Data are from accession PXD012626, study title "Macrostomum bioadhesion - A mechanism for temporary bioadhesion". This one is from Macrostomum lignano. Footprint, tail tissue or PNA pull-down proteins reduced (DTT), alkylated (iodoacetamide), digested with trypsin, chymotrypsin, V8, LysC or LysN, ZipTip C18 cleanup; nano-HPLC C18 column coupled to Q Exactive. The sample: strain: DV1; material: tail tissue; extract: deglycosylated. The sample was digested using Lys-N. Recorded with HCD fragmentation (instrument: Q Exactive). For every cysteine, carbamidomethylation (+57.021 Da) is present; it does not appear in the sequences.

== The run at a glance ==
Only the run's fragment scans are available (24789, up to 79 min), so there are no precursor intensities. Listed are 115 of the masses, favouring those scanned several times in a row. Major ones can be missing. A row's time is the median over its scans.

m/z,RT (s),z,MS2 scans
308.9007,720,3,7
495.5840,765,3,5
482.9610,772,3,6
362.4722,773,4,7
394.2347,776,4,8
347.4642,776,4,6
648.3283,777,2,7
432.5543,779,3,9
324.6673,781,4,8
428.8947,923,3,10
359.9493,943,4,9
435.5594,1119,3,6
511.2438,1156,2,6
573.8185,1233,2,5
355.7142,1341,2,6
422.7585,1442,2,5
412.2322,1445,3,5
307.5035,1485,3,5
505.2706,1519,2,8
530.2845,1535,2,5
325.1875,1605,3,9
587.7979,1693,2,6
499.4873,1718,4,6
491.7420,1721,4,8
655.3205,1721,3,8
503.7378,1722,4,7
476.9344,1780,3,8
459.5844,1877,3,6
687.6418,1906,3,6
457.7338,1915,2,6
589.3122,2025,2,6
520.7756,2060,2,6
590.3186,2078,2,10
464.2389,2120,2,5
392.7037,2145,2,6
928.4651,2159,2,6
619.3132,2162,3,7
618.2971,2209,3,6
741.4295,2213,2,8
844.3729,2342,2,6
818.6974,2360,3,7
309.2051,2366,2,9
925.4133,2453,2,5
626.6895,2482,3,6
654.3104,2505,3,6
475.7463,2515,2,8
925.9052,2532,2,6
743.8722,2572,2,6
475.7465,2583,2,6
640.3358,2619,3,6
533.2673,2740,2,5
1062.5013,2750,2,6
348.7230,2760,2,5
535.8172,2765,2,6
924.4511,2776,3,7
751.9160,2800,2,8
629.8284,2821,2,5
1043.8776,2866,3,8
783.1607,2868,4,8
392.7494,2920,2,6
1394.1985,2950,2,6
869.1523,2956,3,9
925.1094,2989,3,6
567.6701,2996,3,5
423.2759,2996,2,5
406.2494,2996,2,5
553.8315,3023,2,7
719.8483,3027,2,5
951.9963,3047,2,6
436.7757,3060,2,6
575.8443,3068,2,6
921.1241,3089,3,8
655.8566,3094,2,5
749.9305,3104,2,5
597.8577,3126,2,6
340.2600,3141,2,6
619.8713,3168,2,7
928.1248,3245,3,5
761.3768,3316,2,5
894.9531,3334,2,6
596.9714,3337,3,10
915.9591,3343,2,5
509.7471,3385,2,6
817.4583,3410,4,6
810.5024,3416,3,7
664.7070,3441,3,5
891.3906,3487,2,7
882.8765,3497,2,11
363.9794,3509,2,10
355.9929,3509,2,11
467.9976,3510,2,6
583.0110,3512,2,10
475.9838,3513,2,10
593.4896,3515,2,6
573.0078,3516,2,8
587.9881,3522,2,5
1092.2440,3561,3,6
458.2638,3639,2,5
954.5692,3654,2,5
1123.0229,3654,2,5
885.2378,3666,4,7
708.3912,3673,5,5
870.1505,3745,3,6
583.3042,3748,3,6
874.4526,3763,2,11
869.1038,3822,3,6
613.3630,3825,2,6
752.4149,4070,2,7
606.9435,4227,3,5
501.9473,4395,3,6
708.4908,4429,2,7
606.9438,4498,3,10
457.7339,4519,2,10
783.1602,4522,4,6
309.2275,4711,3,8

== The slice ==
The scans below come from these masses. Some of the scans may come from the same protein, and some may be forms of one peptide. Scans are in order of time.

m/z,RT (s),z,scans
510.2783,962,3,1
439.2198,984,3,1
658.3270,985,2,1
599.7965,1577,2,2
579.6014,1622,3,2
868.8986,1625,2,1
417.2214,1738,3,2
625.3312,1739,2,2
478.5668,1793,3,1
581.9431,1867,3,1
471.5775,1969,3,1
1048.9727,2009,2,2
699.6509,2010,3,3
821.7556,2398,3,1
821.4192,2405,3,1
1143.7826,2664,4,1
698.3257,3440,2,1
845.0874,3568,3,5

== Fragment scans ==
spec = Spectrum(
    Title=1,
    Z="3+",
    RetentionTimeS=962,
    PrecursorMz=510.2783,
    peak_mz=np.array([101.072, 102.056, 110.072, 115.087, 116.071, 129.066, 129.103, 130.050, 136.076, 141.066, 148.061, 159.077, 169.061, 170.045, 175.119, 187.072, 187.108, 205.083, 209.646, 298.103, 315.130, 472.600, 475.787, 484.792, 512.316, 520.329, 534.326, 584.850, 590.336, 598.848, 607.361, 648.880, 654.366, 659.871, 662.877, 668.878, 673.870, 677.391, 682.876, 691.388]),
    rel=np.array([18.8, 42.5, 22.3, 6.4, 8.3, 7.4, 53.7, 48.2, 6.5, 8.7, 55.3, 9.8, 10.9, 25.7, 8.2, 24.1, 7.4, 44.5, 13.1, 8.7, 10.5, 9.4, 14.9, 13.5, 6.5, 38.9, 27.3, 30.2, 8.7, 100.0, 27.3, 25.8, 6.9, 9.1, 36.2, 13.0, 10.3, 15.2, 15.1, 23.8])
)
Peak identities:
y1	148.061
y2	205.083
b8++	484.792
b9++	534.326
b10++	598.848
b11++	662.877
b12++	691.388
y1-H2O	130.050
y2-H2O	187.072
y3-H2O	315.130
b8-H2O++	475.787
b10-NH3++	590.336
b11-NH3++	654.366
b12-NH3++	682.876
imm Q	101.072
imm E	102.056
Candidate peptides:
1. KNRQRAITVEQGE	0.90
Source protein: a variant or close relative of POPLD domain-containing protein (A0A1I8IUB8)

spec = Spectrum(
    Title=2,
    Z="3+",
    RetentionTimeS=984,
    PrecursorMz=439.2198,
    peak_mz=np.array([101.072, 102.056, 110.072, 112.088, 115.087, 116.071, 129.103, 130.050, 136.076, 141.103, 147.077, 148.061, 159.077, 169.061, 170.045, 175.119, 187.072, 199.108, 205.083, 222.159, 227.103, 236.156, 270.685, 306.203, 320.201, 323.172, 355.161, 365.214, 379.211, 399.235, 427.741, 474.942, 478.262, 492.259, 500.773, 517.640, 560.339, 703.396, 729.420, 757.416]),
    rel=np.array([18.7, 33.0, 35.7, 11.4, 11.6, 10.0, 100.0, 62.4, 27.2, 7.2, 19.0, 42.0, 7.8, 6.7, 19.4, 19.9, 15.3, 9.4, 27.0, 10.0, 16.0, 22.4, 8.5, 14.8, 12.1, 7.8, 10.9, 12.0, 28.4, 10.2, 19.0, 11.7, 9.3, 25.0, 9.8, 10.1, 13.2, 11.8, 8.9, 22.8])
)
Peak identities:
y1	148.061
y2	205.083
b6	757.416
b6++	379.211
b7++	427.741
b8++	492.259
y1-H2O	130.050
y2-H2O	187.072
a6	729.420
int PEQ	355.161
imm Q	101.072
imm E	102.056
imm R-NH3	112.088
Candidate peptides:
1. KQRCIAPEQGE	0.99
Source protein: POPLD domain-containing protein (A0A1I8IUB8)

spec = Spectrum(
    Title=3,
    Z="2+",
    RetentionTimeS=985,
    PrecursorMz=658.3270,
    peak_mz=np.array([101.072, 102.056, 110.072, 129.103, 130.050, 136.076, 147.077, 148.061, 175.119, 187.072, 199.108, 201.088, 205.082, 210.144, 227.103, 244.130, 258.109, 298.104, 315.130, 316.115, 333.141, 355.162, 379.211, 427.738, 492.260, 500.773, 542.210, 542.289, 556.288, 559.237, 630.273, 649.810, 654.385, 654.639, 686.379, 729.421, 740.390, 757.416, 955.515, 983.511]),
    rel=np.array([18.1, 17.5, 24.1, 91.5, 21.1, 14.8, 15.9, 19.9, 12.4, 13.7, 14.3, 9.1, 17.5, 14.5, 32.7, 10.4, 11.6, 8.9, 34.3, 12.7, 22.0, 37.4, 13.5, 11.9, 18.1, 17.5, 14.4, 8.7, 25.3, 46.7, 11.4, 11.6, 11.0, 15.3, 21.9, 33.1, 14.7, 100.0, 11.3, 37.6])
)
The same neutral mass as scan 2, at another charge and at about the same time. Shared peaks include scan 2's b6, b6++, b7++, b8++, y1 and y2.
Peak identities:
y1	148.061
y2	205.082
y3	333.141
y5	559.237
y6	630.273
b5	686.379
b6	757.416
b6++	379.211
b7++	427.738
b8	983.511
b8++	492.260
b9++	556.288
y1-H2O	130.050
y2-H2O	187.072
y3-H2O	315.130
y3-NH3	316.115
y5-NH3	542.210
b6-NH3	740.390
a6	729.421
a8	955.515
precursor-NH3++	649.810
int PE-CO	199.108
int PE	227.103
int EQ	258.109
int PEQ	355.162
imm Q	101.072
imm E	102.056
Candidate peptides:
1. KQRCIAPEQGE	0.99
Source protein: POPLD domain-containing protein (A0A1I8IUB8)

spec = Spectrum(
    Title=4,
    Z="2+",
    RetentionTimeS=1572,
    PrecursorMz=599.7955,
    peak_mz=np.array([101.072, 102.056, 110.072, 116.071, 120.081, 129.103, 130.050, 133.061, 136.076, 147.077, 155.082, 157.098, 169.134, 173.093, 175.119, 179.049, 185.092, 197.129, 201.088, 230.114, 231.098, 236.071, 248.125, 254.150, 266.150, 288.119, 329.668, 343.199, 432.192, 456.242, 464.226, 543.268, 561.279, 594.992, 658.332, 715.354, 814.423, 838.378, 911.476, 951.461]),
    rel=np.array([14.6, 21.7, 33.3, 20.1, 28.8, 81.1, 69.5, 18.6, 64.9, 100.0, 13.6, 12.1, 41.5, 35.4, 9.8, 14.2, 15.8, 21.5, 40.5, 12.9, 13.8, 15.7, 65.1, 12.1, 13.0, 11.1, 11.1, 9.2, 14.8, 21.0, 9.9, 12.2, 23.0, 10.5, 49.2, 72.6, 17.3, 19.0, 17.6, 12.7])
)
Peak identities:
y1	147.077
y2	248.125
b7	838.378
b8	951.461
y1-NH3	130.050
y2-H2O	230.114
y2-NH3	231.098
y3-H2O	343.199
int CSAL	432.192
imm Q	101.072
imm E	102.056
imm Y	136.076
Candidate peptides:
1. KYVECSALTQ	0.90
Source protein: POPLD domain-containing protein (A0A1I8IUB8)

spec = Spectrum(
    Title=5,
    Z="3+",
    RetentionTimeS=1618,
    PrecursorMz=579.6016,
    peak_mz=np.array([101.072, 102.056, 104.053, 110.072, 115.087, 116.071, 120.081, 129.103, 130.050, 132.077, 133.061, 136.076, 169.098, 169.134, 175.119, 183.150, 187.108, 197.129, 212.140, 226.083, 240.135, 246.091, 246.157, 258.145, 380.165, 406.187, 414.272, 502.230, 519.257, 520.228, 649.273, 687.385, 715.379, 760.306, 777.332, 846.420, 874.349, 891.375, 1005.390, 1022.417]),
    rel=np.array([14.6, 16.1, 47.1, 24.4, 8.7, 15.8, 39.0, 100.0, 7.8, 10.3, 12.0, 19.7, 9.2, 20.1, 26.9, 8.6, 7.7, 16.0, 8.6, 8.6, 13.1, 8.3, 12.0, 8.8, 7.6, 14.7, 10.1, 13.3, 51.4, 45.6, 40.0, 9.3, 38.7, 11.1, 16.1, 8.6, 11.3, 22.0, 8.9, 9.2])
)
Peak identities:
y1	175.119
y2	246.157
y3	406.187
y4	520.228
y5	649.273
y6	777.332
y7	891.375
y8	1022.417
b2	258.145
b4	519.257
b6	715.379
b7	846.420
y6-NH3	760.306
y6-H2O++	380.165
y7-NH3	874.349
y8-NH3	1005.390
b2-H2O	240.135
b4-NH3	502.230
a6	687.385
int PV-CO	169.134
int PV	197.129
int MN	246.091
imm Q	101.072
imm E	102.056
imm M	104.053
imm F	120.081
Candidate peptides:
1. KENFPVMNQENCAR	0.99
Source protein: WSC domain-containing protein (BOX15_Mlig024181g1, A0A267DDF4)

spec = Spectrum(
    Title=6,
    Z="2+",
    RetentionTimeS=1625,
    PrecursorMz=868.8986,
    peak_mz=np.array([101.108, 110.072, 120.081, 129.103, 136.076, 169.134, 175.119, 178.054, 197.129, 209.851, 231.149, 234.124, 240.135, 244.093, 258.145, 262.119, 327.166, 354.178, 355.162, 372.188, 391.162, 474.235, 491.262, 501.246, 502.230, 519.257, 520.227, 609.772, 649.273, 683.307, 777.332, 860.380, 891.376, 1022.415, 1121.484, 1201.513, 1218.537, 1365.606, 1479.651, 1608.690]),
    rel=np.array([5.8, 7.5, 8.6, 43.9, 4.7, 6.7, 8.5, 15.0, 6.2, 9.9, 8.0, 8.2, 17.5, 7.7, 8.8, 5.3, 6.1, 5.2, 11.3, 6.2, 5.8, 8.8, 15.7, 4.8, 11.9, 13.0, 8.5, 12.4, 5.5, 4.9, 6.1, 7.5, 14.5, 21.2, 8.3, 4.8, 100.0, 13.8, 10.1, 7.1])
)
The same neutral mass as scan 5, at another charge and at about the same time. Recurring here: that scan's b2, b4, y1, y4, y5, y6, y7 and y8.
Peak identities:
y1	175.119
y4	520.227
y5	649.273
y6	777.332
y7	891.376
y8	1022.415
y9	1121.484
y10	1218.537
y10++	609.772
y11	1365.606
y11++	683.307
y12	1479.651
y13	1608.690
b2	258.145
b3	372.188
b4	519.257
y10-NH3	1201.513
b2-H2O	240.135
b3-H2O	354.178
b3-NH3	355.162
b4-H2O	501.246
b4-NH3	502.230
a1	101.108
a4	491.262
precursor-NH3++	860.380
int PV-CO	169.134
int PV	197.129
int NF-CO	234.124
int EN	244.093
int NF	262.119
int ENF	391.162
imm F	120.081
Candidate peptides:
1. KENFPVMNQENCAR	0.99
Source protein: WSC domain-containing protein (BOX15_Mlig024181g1, A0A267DDF4)

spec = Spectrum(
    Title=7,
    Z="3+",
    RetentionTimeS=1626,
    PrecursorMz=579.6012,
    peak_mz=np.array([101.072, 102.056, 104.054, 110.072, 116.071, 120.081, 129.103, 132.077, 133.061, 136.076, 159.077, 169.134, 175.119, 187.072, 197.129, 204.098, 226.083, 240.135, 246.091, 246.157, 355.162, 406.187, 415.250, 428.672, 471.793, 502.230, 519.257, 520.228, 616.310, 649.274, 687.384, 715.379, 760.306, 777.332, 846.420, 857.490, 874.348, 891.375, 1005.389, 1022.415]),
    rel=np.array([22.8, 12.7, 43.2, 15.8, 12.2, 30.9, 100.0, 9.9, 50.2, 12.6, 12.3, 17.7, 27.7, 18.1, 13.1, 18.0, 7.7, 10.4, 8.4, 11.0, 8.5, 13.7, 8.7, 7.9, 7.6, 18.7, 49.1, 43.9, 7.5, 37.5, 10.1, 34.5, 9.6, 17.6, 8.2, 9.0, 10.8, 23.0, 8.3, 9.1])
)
Same neutral mass as scan 6, in a different charge state and at about the same time. Recurring here: scan 6's b4, y1, y4, y5, y6, y7 and y8.
Peak identities:
y1	175.119
y2	246.157
y3	406.187
y4	520.228
y5	649.274
y6	777.332
y7	891.375
y8	1022.415
b4	519.257
b5	616.310
b6	715.379
b7	846.420
y6-NH3	760.306
y7-NH3	874.348
y8-NH3	1005.389
b2-H2O	240.135
b3-NH3	355.162
b4-NH3	502.230
a6	687.384
int PV-CO	169.134
int PV	197.129
int MN	246.091
imm Q	101.072
imm E	102.056
imm M	104.054
imm F	120.081
Candidate peptides:
1. KENFPVMNQENCAR	0.99
Source protein: WSC domain-containing protein (BOX15_Mlig024181g1, A0A267DDF4)

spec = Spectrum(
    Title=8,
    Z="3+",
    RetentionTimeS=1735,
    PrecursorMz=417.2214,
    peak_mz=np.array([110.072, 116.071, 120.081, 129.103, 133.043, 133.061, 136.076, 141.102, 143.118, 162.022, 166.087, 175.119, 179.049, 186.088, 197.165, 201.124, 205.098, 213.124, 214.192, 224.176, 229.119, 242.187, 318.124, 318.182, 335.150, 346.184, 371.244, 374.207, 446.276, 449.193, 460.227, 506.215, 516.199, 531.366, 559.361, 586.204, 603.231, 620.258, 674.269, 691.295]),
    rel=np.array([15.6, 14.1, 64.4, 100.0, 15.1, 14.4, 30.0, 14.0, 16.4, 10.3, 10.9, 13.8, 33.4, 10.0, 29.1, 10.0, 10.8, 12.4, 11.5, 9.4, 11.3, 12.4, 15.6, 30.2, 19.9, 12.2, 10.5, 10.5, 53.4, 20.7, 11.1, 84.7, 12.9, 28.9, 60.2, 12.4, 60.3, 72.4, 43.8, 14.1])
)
Peak identities:
y1	179.049
y2	335.150
y3	449.193
y4	506.215
y5	620.258
y6	691.295
b2	242.187
b4	446.276
b5	559.361
y2-NH3	318.124
y5-NH3	603.231
y6-NH3	674.269
b2-H2O	224.176
b3-H2O	371.244
a2	214.192
a5	531.366
int AN	186.088
int FG	205.098
int LFG	318.182
imm F	120.081
imm C(cam)	133.043
Candidate peptides:
1. KLFGLANGNRC	0.99
Source protein: WSC domain-containing protein (BOX15_Mlig024181g1, A0A267DDF4)

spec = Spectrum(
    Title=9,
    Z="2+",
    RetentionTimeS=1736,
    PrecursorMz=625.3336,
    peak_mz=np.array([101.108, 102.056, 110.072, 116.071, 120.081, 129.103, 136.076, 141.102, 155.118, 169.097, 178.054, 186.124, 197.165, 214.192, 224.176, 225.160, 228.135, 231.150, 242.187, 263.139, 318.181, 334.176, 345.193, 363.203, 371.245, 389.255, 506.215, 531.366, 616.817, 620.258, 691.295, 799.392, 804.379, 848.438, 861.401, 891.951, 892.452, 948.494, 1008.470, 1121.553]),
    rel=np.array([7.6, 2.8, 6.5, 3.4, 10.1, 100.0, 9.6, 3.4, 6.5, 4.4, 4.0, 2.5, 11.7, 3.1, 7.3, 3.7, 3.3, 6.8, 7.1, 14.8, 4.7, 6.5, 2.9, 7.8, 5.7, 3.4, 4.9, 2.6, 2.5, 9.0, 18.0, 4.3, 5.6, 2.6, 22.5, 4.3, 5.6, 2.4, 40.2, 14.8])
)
The same neutral mass as scan 8, at another charge and at about the same time. Shared peaks include that scan's b2, y4, y5 and y6.
Peak identities:
y4	506.215
y5	620.258
y6	691.295
y7	804.379
y8	861.401
y9	1008.470
y10	1121.553
b2	242.187
b3	389.255
b2-H2O	224.176
b2-NH3	225.160
b3-H2O	371.245
a1	101.108
a2	214.192
precursor-NH3++	616.817
int LFG	318.181
imm F	120.081
Candidate peptides:
1. KLFGLANGNRC	0.90
Source protein: WSC domain-containing protein (BOX15_Mlig024181g1, A0A267DDF4)

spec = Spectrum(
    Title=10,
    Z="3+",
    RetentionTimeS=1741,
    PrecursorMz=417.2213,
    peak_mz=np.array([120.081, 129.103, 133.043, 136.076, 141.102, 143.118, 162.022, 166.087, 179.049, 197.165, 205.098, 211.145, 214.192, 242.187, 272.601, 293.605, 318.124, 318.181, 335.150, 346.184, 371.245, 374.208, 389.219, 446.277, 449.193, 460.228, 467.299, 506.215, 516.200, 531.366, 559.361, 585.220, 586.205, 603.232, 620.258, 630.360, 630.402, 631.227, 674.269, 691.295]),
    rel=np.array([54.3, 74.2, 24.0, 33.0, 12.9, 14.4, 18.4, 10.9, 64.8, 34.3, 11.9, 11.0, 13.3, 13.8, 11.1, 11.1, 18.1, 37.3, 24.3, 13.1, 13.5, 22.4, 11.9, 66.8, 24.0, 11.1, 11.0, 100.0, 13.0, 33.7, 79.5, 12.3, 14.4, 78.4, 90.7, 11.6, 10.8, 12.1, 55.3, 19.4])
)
The same precursor as scan 8 and at about the same time. The peaks in common include scan 8's b4, b5, y1, y2, y3, y4, y5 and y6.
Peak identities:
y1	179.049
y2	335.150
y3	449.193
y4	506.215
y5	620.258
y6	691.295
b2	242.187
b4	446.277
b5	559.361
b6	630.402
y2-NH3	318.124
y5-NH3	603.232
y6-NH3	674.269
b3-H2O	371.245
a2	214.192
a5	531.366
int FG	205.098
int LFG	318.181
int FGLA	389.219
imm F	120.081
imm C(cam)	133.043
Candidate peptides:
1. KLFGLANGNRC	0.99
Source protein: WSC domain-containing protein (BOX15_Mlig024181g1, A0A267DDF4)

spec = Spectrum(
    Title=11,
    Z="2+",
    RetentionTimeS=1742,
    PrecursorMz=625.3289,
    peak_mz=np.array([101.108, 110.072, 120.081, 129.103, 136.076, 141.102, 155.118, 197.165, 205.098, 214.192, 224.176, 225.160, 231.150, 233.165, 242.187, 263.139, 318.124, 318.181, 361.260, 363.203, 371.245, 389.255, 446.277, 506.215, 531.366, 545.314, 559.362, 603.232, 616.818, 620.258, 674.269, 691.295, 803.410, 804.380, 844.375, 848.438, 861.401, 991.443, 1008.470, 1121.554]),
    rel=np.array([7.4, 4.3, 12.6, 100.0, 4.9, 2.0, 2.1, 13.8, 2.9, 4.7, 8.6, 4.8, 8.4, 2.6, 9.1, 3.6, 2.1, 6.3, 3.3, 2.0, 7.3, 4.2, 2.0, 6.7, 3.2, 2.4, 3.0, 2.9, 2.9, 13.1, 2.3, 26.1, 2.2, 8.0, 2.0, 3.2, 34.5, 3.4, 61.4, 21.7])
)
Same neutral mass as scan 8, in a different charge state and at about the same time. Shared peaks include scan 8's b2, b4, b5, y4, y5 and y6.
Peak identities:
y4	506.215
y5	620.258
y6	691.295
y7	804.380
y8	861.401
y9	1008.470
y10	1121.554
b2	242.187
b3	389.255
b4	446.277
b5	559.362
y2-NH3	318.124
y5-NH3	603.232
y6-NH3	674.269
y8-NH3	844.375
y9-NH3	991.443
b2-H2O	224.176
b2-NH3	225.160
b3-H2O	371.245
a1	101.108
a2	214.192
a3	361.260
a5	531.366
precursor-NH3++	616.818
int FG	205.098
int LFG	318.181
imm F	120.081
Candidate peptides:
1. KLFGLANGNRC	0.99
Source protein: WSC domain-containing protein (BOX15_Mlig024181g1, A0A267DDF4)

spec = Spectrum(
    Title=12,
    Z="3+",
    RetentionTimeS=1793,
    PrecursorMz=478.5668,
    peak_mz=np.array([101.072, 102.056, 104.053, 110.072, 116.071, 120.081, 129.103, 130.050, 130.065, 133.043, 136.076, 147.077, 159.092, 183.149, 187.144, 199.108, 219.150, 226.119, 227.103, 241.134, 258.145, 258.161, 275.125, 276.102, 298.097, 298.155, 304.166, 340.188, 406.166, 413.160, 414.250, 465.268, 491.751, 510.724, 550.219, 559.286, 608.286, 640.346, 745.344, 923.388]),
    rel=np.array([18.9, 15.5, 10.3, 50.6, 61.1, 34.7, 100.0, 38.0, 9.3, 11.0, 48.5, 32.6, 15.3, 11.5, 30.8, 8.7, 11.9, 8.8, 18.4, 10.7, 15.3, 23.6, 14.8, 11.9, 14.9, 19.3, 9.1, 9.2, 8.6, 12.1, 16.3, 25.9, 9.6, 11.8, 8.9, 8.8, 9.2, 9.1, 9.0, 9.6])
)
Peak identities:
y1	116.071
y2	276.102
y3	413.160
y4	550.219
y7	923.388
y8++	510.724
b3	414.250
b5	640.346
b2-NH3	298.155
int PEI	340.188
int MHH	406.166
int PEIMH	608.286
int PEIMHH	745.344
imm E	102.056
imm M	104.053
imm H	110.072
imm C(cam)	133.043
imm W	159.092
Candidate peptides:
1. KWVPEIMHHCP	0.99
Source protein: POPLD domain-containing protein (A0A1I8IUB8)

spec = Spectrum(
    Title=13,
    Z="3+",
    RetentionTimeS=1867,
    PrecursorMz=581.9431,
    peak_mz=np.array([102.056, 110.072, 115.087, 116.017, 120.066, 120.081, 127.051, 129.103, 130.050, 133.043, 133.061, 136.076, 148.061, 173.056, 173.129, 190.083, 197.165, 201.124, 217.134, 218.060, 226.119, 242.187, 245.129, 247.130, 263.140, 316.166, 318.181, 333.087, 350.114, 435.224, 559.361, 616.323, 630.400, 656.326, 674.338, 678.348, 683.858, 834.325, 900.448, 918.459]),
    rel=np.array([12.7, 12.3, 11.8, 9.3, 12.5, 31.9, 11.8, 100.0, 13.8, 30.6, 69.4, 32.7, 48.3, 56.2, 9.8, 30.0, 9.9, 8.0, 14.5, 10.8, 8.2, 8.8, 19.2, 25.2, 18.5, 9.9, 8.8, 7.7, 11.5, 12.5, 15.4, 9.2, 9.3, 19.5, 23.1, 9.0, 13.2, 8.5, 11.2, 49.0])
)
Compared with scan 10, this peptide measures about 494.17 Da heavier. The peaks in common include that scan's b2, b5 and b6.
Peak identities:
y1	133.061
y2	190.083
y3	350.114
b2	242.187
b5	559.361
b6	630.400
b11++	616.323
y2-NH3	173.056
y3-NH3	333.087
int LFG	318.181
imm F	120.081
imm C(cam)	133.043
imm Y	136.076
Candidate peptides:
1. KLFGLANGNRCYCGN	0.99
Source protein: WSC domain-containing protein (BOX15_Mlig024181g1, A0A267DDF4)

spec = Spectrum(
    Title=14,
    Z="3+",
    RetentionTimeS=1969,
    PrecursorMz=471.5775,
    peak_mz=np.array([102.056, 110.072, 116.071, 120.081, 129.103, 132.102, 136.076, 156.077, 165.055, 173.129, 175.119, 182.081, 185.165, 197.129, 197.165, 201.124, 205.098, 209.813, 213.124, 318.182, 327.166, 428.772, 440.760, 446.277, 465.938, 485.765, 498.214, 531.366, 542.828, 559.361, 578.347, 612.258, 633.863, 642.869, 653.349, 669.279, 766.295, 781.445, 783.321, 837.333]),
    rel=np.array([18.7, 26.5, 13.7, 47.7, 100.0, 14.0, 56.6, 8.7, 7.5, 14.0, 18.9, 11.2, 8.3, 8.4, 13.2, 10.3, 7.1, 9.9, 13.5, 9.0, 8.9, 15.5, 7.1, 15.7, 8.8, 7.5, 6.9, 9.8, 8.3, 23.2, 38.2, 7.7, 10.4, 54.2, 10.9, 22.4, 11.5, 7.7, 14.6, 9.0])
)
Against scan 11, the neutral mass is about 163.07 Da heavier. The peaks in common include that scan's b4 and b5. Shifted by that mass: that scan's y4 to 669.279 (y5 here), y5 to 783.321 (y6 here).
Peak identities:
y1	182.081
y3	498.214
y4	612.258
y5	669.279
y6	783.321
b4	446.277
b5	559.361
y6-NH3	766.295
y7-NH3	837.333
a5	531.366
int LFG	318.182
imm F	120.081
imm Y	136.076
Candidate peptides:
1. KLFGLANGNRCY	0.99
Source protein: WSC domain-containing protein (BOX15_Mlig024181g1, A0A267DDF4)

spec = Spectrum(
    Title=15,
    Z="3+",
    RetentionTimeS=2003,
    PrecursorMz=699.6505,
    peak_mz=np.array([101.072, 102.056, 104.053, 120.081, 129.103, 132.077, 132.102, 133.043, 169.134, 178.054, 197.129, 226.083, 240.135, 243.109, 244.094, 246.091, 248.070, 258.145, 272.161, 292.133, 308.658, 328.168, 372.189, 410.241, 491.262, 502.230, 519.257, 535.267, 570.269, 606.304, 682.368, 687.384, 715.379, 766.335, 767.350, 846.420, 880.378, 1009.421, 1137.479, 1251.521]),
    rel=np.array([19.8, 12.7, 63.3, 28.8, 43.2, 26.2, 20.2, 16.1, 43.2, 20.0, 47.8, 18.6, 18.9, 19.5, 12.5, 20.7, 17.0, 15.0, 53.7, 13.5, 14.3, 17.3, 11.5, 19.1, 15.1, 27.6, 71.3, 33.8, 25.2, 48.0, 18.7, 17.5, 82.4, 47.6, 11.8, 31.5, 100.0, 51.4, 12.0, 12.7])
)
Relative to scan 5, this peptide measures about 360.15 Da heavier. The peaks in common include scan 5's b2, b4, b6 and b7. Moved by the same mass: scan 5's y1 to 535.267 (y4 here), y2 to 606.304 (y5 here), y3 to 766.335 (y6 here), y4 to 880.378 (y7 here), y5 to 1009.421 (y8 here).
Peak identities:
y1	132.102
y2	292.133
y4	535.267
y5	606.304
y6	766.335
y7	880.378
y8	1009.421
y9	1137.479
y10	1251.521
b2	258.145
b3	372.189
b4	519.257
b5++	308.658
b6	715.379
b7	846.420
b2-H2O	240.135
b4-NH3	502.230
a4	491.262
a6	687.384
int PV-CO	169.134
int PV	197.129
int EN-H2O	226.083
int NQ	243.109
int EN	244.094
int MN	246.091
int SC	248.070
int PVM	328.168
int PVMNQ	570.269
imm Q	101.072
imm E	102.056
imm M	104.053
imm F	120.081
imm C(cam)	133.043
Candidate peptides:
1. KENFPVMNQENCARSCL	0.99
Source protein: WSC domain-containing protein (BOX15_Mlig024181g1, A0A267DDF4)

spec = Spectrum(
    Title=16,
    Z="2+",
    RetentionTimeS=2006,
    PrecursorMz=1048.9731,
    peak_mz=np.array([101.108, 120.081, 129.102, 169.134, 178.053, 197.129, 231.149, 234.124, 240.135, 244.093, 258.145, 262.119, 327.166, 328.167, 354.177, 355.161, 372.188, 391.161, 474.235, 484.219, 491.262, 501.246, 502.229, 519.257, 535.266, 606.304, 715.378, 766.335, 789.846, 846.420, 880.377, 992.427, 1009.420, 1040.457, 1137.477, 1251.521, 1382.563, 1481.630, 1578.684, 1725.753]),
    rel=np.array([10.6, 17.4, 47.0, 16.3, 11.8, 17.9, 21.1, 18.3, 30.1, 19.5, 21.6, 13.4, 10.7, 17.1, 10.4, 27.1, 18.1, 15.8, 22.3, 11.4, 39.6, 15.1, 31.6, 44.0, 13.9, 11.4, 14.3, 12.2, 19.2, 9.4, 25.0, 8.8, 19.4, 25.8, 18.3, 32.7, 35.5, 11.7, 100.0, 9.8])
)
The same neutral mass as scan 15, in a different charge state and at about the same time. Shared peaks include scan 15's b7, y4, y5, y6, y7, y8, y9 and y10.
Peak identities:
y4	535.266
y5	606.304
y6	766.335
y7	880.377
y8	1009.420
y9	1137.477
y10	1251.521
y11	1382.563
y12	1481.630
y13	1578.684
y13++	789.846
y14	1725.753
b2	258.145
b3	372.188
b4	519.257
b6	715.378
b7	846.420
b2-H2O	240.135
b3-H2O	354.177
b3-NH3	355.161
b4-H2O	501.246
b4-NH3	502.229
a1	101.108
a4	491.262
precursor-NH3++	1040.457
int PV-CO	169.134
int PV	197.129
int NF-CO	234.124
int EN	244.093
int NF	262.119
int PVM	328.167
int ENF	391.161
imm F	120.081
Candidate peptides:
1. KENFPVMNQENCARSCL	0.99
Source protein: WSC domain-containing protein (BOX15_Mlig024181g1, A0A267DDF4)

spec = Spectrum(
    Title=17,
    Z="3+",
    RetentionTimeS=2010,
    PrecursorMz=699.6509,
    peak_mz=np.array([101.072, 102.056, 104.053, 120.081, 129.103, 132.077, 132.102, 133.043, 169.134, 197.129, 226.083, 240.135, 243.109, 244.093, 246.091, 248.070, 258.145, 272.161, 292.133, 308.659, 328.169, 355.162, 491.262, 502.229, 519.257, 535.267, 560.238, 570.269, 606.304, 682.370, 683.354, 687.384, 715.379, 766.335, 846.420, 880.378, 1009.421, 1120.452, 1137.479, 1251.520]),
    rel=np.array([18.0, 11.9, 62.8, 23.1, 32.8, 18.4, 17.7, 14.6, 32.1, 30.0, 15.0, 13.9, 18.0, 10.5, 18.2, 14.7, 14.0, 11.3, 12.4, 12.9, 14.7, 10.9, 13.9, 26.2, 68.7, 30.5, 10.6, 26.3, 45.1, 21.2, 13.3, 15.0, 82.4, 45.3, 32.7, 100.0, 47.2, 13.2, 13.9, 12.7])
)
Same neutral mass as scan 16, in a different charge state and at about the same time. Shared peaks include that scan's b7, y4, y5, y6, y7, y8, y9 and y10.
Peak identities:
y1	132.102
y2	292.133
y4	535.267
y5	606.304
y6	766.335
y7	880.378
y8	1009.421
y9	1137.479
y10	1251.520
b2	258.145
b4	519.257
b5++	308.659
b6	715.379
b7	846.420
y9-NH3	1120.452
y9-H2O++	560.238
b2-H2O	240.135
b3-NH3	355.162
b4-NH3	502.229
a4	491.262
a6	687.384
int PV-CO	169.134
int PV	197.129
int EN-H2O	226.083
int NQ	243.109
int EN	244.093
int MN	246.091
int SC	248.070
int PVM	328.169
int PVMNQ	570.269
imm Q	101.072
imm E	102.056
imm M	104.053
imm F	120.081
imm C(cam)	133.043
Candidate peptides:
1. KENFPVMNQENCARSCL	0.99
Source protein: WSC domain-containing protein (BOX15_Mlig024181g1, A0A267DDF4)

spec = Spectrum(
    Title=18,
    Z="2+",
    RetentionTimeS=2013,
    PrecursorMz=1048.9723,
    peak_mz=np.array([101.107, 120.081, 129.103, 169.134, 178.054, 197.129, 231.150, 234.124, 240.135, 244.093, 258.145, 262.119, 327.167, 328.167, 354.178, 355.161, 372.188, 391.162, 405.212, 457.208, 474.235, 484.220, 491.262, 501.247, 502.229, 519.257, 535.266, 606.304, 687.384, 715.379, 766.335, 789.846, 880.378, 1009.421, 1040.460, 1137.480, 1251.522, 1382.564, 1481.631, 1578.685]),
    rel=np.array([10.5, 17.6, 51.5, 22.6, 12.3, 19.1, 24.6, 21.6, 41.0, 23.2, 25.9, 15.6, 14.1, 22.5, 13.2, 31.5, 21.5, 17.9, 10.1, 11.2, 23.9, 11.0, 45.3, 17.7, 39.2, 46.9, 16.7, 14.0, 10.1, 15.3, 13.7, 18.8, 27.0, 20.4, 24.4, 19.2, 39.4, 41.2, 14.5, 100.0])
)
Same neutral mass as scan 15, at another charge and at about the same time. Shared peaks include that scan's b6, y4, y5, y6, y7, y8, y9 and y10.
Peak identities:
y4	535.266
y5	606.304
y6	766.335
y7	880.378
y8	1009.421
y9	1137.480
y10	1251.522
y11	1382.564
y12	1481.631
y13	1578.685
y13++	789.846
b2	258.145
b3	372.188
b4	519.257
b6	715.379
b2-H2O	240.135
b3-H2O	354.178
b3-NH3	355.161
b4-H2O	501.247
b4-NH3	502.229
a1	101.107
a4	491.262
a6	687.384
precursor-NH3++	1040.460
int PV-CO	169.134
int PV	197.129
int NF-CO	234.124
int EN	244.093
int NF	262.119
int PVM	328.167
int ENF	391.162
imm F	120.081
Candidate peptides:
1. KENFPVMNQENCARSCL	0.99
Source protein: WSC domain-containing protein (BOX15_Mlig024181g1, A0A267DDF4)

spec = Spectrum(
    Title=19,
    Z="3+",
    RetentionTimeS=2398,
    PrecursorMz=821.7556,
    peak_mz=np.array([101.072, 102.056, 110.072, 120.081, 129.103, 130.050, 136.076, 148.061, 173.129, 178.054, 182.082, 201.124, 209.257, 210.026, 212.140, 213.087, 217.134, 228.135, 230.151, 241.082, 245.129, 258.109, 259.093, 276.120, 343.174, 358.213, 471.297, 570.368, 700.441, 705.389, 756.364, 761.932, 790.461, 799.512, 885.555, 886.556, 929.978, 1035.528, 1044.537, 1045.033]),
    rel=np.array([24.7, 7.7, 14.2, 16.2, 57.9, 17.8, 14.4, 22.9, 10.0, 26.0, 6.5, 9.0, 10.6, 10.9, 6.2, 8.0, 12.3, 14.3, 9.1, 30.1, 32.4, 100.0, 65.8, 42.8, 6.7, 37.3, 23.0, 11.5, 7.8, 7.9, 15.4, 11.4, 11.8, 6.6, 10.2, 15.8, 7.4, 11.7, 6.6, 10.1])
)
Peak identities:
y1	148.061
y2	276.120
b2	230.151
b6	700.441
b7	799.512
b16++	929.978
b18++	1044.537
y1-H2O	130.050
y2-H2O	258.109
y2-NH3	259.093
b2-H2O	212.140
b18-H2O++	1035.528
int TV-CO	173.129
int TV	201.124
int PF-CO	217.134
int VQ	228.135
int PF	245.129
int PFI	358.213
int PFIL	471.297
int PFILV	570.368
imm Q	101.072
imm E	102.056
imm F	120.081
b18++ M+1	1045.033
Candidate peptides:
1. KTPFILVGTQCDLRNDQTVQE at M+1	0.90
Source protein: POPLD domain-containing protein (A0A1I8IUB8)

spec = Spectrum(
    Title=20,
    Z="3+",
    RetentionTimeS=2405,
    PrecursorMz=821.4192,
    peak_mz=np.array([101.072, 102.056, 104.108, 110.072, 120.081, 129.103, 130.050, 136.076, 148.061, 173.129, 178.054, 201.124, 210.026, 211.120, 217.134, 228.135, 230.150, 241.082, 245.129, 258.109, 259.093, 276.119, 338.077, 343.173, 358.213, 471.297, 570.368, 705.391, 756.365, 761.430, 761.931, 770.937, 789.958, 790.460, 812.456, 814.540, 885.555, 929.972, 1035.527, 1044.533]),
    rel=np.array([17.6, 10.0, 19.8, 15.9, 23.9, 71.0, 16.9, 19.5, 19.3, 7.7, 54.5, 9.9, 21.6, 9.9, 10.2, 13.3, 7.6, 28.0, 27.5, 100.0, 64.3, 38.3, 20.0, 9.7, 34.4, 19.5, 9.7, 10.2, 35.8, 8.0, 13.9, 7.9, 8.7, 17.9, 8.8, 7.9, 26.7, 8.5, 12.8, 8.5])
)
Peak identities:
y1	148.061
y2	276.119
b2	230.150
b16++	929.972
b18++	1044.533
y1-H2O	130.050
y2-H2O	258.109
y2-NH3	259.093
b18-H2O++	1035.527
int PFI	358.213
int PFIL	471.297
int PFILV	570.368
imm Q	101.072
imm E	102.056
imm F	120.081
Candidate peptides:
1. KTPFILVGTQCDLRNDQTVQE	0.90
Source protein: POPLD domain-containing protein (A0A1I8IUB8)

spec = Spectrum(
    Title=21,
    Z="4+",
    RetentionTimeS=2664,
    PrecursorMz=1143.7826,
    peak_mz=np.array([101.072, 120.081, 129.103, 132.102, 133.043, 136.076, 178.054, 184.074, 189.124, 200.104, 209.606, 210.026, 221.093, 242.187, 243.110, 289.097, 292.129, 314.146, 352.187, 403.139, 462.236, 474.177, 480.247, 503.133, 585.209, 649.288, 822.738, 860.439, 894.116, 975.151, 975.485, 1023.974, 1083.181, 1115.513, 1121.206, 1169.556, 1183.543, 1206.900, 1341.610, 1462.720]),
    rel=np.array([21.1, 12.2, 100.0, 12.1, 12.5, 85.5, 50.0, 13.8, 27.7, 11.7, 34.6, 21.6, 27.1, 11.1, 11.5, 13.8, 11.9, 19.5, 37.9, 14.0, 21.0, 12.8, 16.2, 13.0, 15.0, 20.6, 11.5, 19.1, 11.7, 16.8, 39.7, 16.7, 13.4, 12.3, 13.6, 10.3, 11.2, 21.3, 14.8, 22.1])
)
Peak identities:
y1	132.102
y2	189.124
y3	352.187
y4	480.247
b2	242.187
b22+++	822.738
b23+++	860.439
b24+++	894.116
b26+++	975.151
y4-H2O	462.236
int ANG	243.110
int QNA	314.146
int CNQ	403.139
int CQNA	474.177
imm Q	101.072
imm F	120.081
imm C(cam)	133.043
imm Y	136.076
b26+++ M+1	975.485
Candidate peptides:
1. KLFGLANGNRCYCGNEIIRGTALTQDYCNQQCQNAQYGL at M+3	0.25
2. KLFGLAN[Deamidated]GNRCYCGNEIIRGTALTQDYCNQQCQNAQYGL at M+2	0.20
Source protein: WSC domain-containing protein (BOX15_Mlig024181g1, A0A267DDF4), if the peptide is right

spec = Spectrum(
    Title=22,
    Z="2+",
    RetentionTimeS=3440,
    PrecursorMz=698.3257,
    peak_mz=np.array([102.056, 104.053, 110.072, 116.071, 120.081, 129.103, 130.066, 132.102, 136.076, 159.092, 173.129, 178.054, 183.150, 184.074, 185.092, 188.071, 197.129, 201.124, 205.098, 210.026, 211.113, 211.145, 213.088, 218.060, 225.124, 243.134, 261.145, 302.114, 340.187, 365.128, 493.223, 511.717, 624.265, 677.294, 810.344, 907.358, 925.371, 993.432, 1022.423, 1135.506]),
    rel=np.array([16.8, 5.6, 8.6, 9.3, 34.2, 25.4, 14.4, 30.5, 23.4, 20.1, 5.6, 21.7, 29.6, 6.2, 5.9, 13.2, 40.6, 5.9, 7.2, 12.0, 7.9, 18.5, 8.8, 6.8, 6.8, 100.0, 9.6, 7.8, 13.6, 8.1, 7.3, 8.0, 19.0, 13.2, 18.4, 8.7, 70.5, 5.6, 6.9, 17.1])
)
Peak identities:
y1	132.102
y2	261.145
b4	493.223
b5	624.265
b6	810.344
b7	925.371
b8	1022.423
b8++	511.717
b9	1135.506
y2-H2O	243.134
b7-H2O	907.358
int PI-CO	183.150
int DP-CO	185.092
int PI	211.145
int DP	213.088
int GC	218.060
int WD	302.114
int PIE	340.187
int GCF	365.128
imm E	102.056
imm M	104.053
imm F	120.081
imm W	159.092
Candidate peptides:
1. KGCFMWDPIEL	0.99
Source protein: WSC domain-containing protein (BOX15_Mlig024181g1, A0A267DDF4)

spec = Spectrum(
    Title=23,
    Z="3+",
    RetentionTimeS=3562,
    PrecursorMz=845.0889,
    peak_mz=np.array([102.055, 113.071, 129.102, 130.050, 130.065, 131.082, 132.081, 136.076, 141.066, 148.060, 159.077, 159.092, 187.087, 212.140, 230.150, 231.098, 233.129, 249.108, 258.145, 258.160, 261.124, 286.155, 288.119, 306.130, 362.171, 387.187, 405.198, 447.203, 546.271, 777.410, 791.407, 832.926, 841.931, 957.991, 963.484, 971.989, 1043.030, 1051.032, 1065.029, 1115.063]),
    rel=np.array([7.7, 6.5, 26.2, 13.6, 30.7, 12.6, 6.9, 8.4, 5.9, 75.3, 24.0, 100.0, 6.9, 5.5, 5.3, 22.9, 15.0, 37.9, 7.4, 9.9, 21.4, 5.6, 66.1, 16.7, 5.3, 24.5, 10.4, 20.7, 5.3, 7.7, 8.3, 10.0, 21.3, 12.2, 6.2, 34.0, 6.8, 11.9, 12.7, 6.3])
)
Peak identities: none
Candidate peptides: unidentified

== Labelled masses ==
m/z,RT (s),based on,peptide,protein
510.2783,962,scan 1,KNRQRAITVEQGE,a variant or close relative of POPLD domain-containing protein (A0A1I8IUB8)
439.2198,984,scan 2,KQRCIAPEQGE,POPLD domain-containing protein (A0A1I8IUB8)
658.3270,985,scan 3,KQRCIAPEQGE,POPLD domain-containing protein (A0A1I8IUB8)
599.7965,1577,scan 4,KYVECSALTQ,POPLD domain-containing protein (A0A1I8IUB8)
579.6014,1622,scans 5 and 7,KENFPVMNQENCAR,WSC domain-containing protein (A0A267DDF4)
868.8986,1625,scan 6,KENFPVMNQENCAR,WSC domain-containing protein (A0A267DDF4)
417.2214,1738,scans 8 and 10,KLFGLANGNRC,WSC domain-containing protein (A0A267DDF4)
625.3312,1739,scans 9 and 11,KLFGLANGNRC,WSC domain-containing protein (A0A267DDF4)
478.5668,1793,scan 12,KWVPEIMHHCP,POPLD domain-containing protein (A0A1I8IUB8)
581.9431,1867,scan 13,KLFGLANGNRCYCGN,WSC domain-containing protein (A0A267DDF4)
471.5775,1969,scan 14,KLFGLANGNRCY,WSC domain-containing protein (A0A267DDF4)
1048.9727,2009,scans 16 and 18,KENFPVMNQENCARSCL,WSC domain-containing protein (A0A267DDF4)
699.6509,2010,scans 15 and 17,KENFPVMNQENCARSCL,WSC domain-containing protein (A0A267DDF4)
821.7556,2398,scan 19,KTPFILVGTQCDLRNDQTVQE at M+1,POPLD domain-containing protein (A0A1I8IUB8)
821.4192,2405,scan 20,KTPFILVGTQCDLRNDQTVQE,POPLD domain-containing protein (A0A1I8IUB8)
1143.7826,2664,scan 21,KLFGLANGNRCYCGNEIIRGTALTQDYCNQQCQNAQYGL at M+3 (only a guess),"WSC domain-containing protein (A0A267DDF4), if the peptide is right"
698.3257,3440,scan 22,KGCFMWDPIEL,WSC domain-containing protein (A0A267DDF4)
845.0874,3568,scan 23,no label,-

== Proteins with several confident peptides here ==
- Scans 1, 2, 3, 4, 12, 19 and 20: 5 peptides of POPLD domain-containing protein (A0A1I8IUB8) or of its close relatives.
- Scans 5, 6, 7, 8, 9, 10, 11, 13, 14, 15, 16, 17, 18 and 22: 6 peptides of WSC domain-containing protein (BOX15_Mlig024181g1, A0A267DDF4). These scans cover residues 77-87, 94-110 and 115-129 of its 171 residues. Scan 21 may belong here too.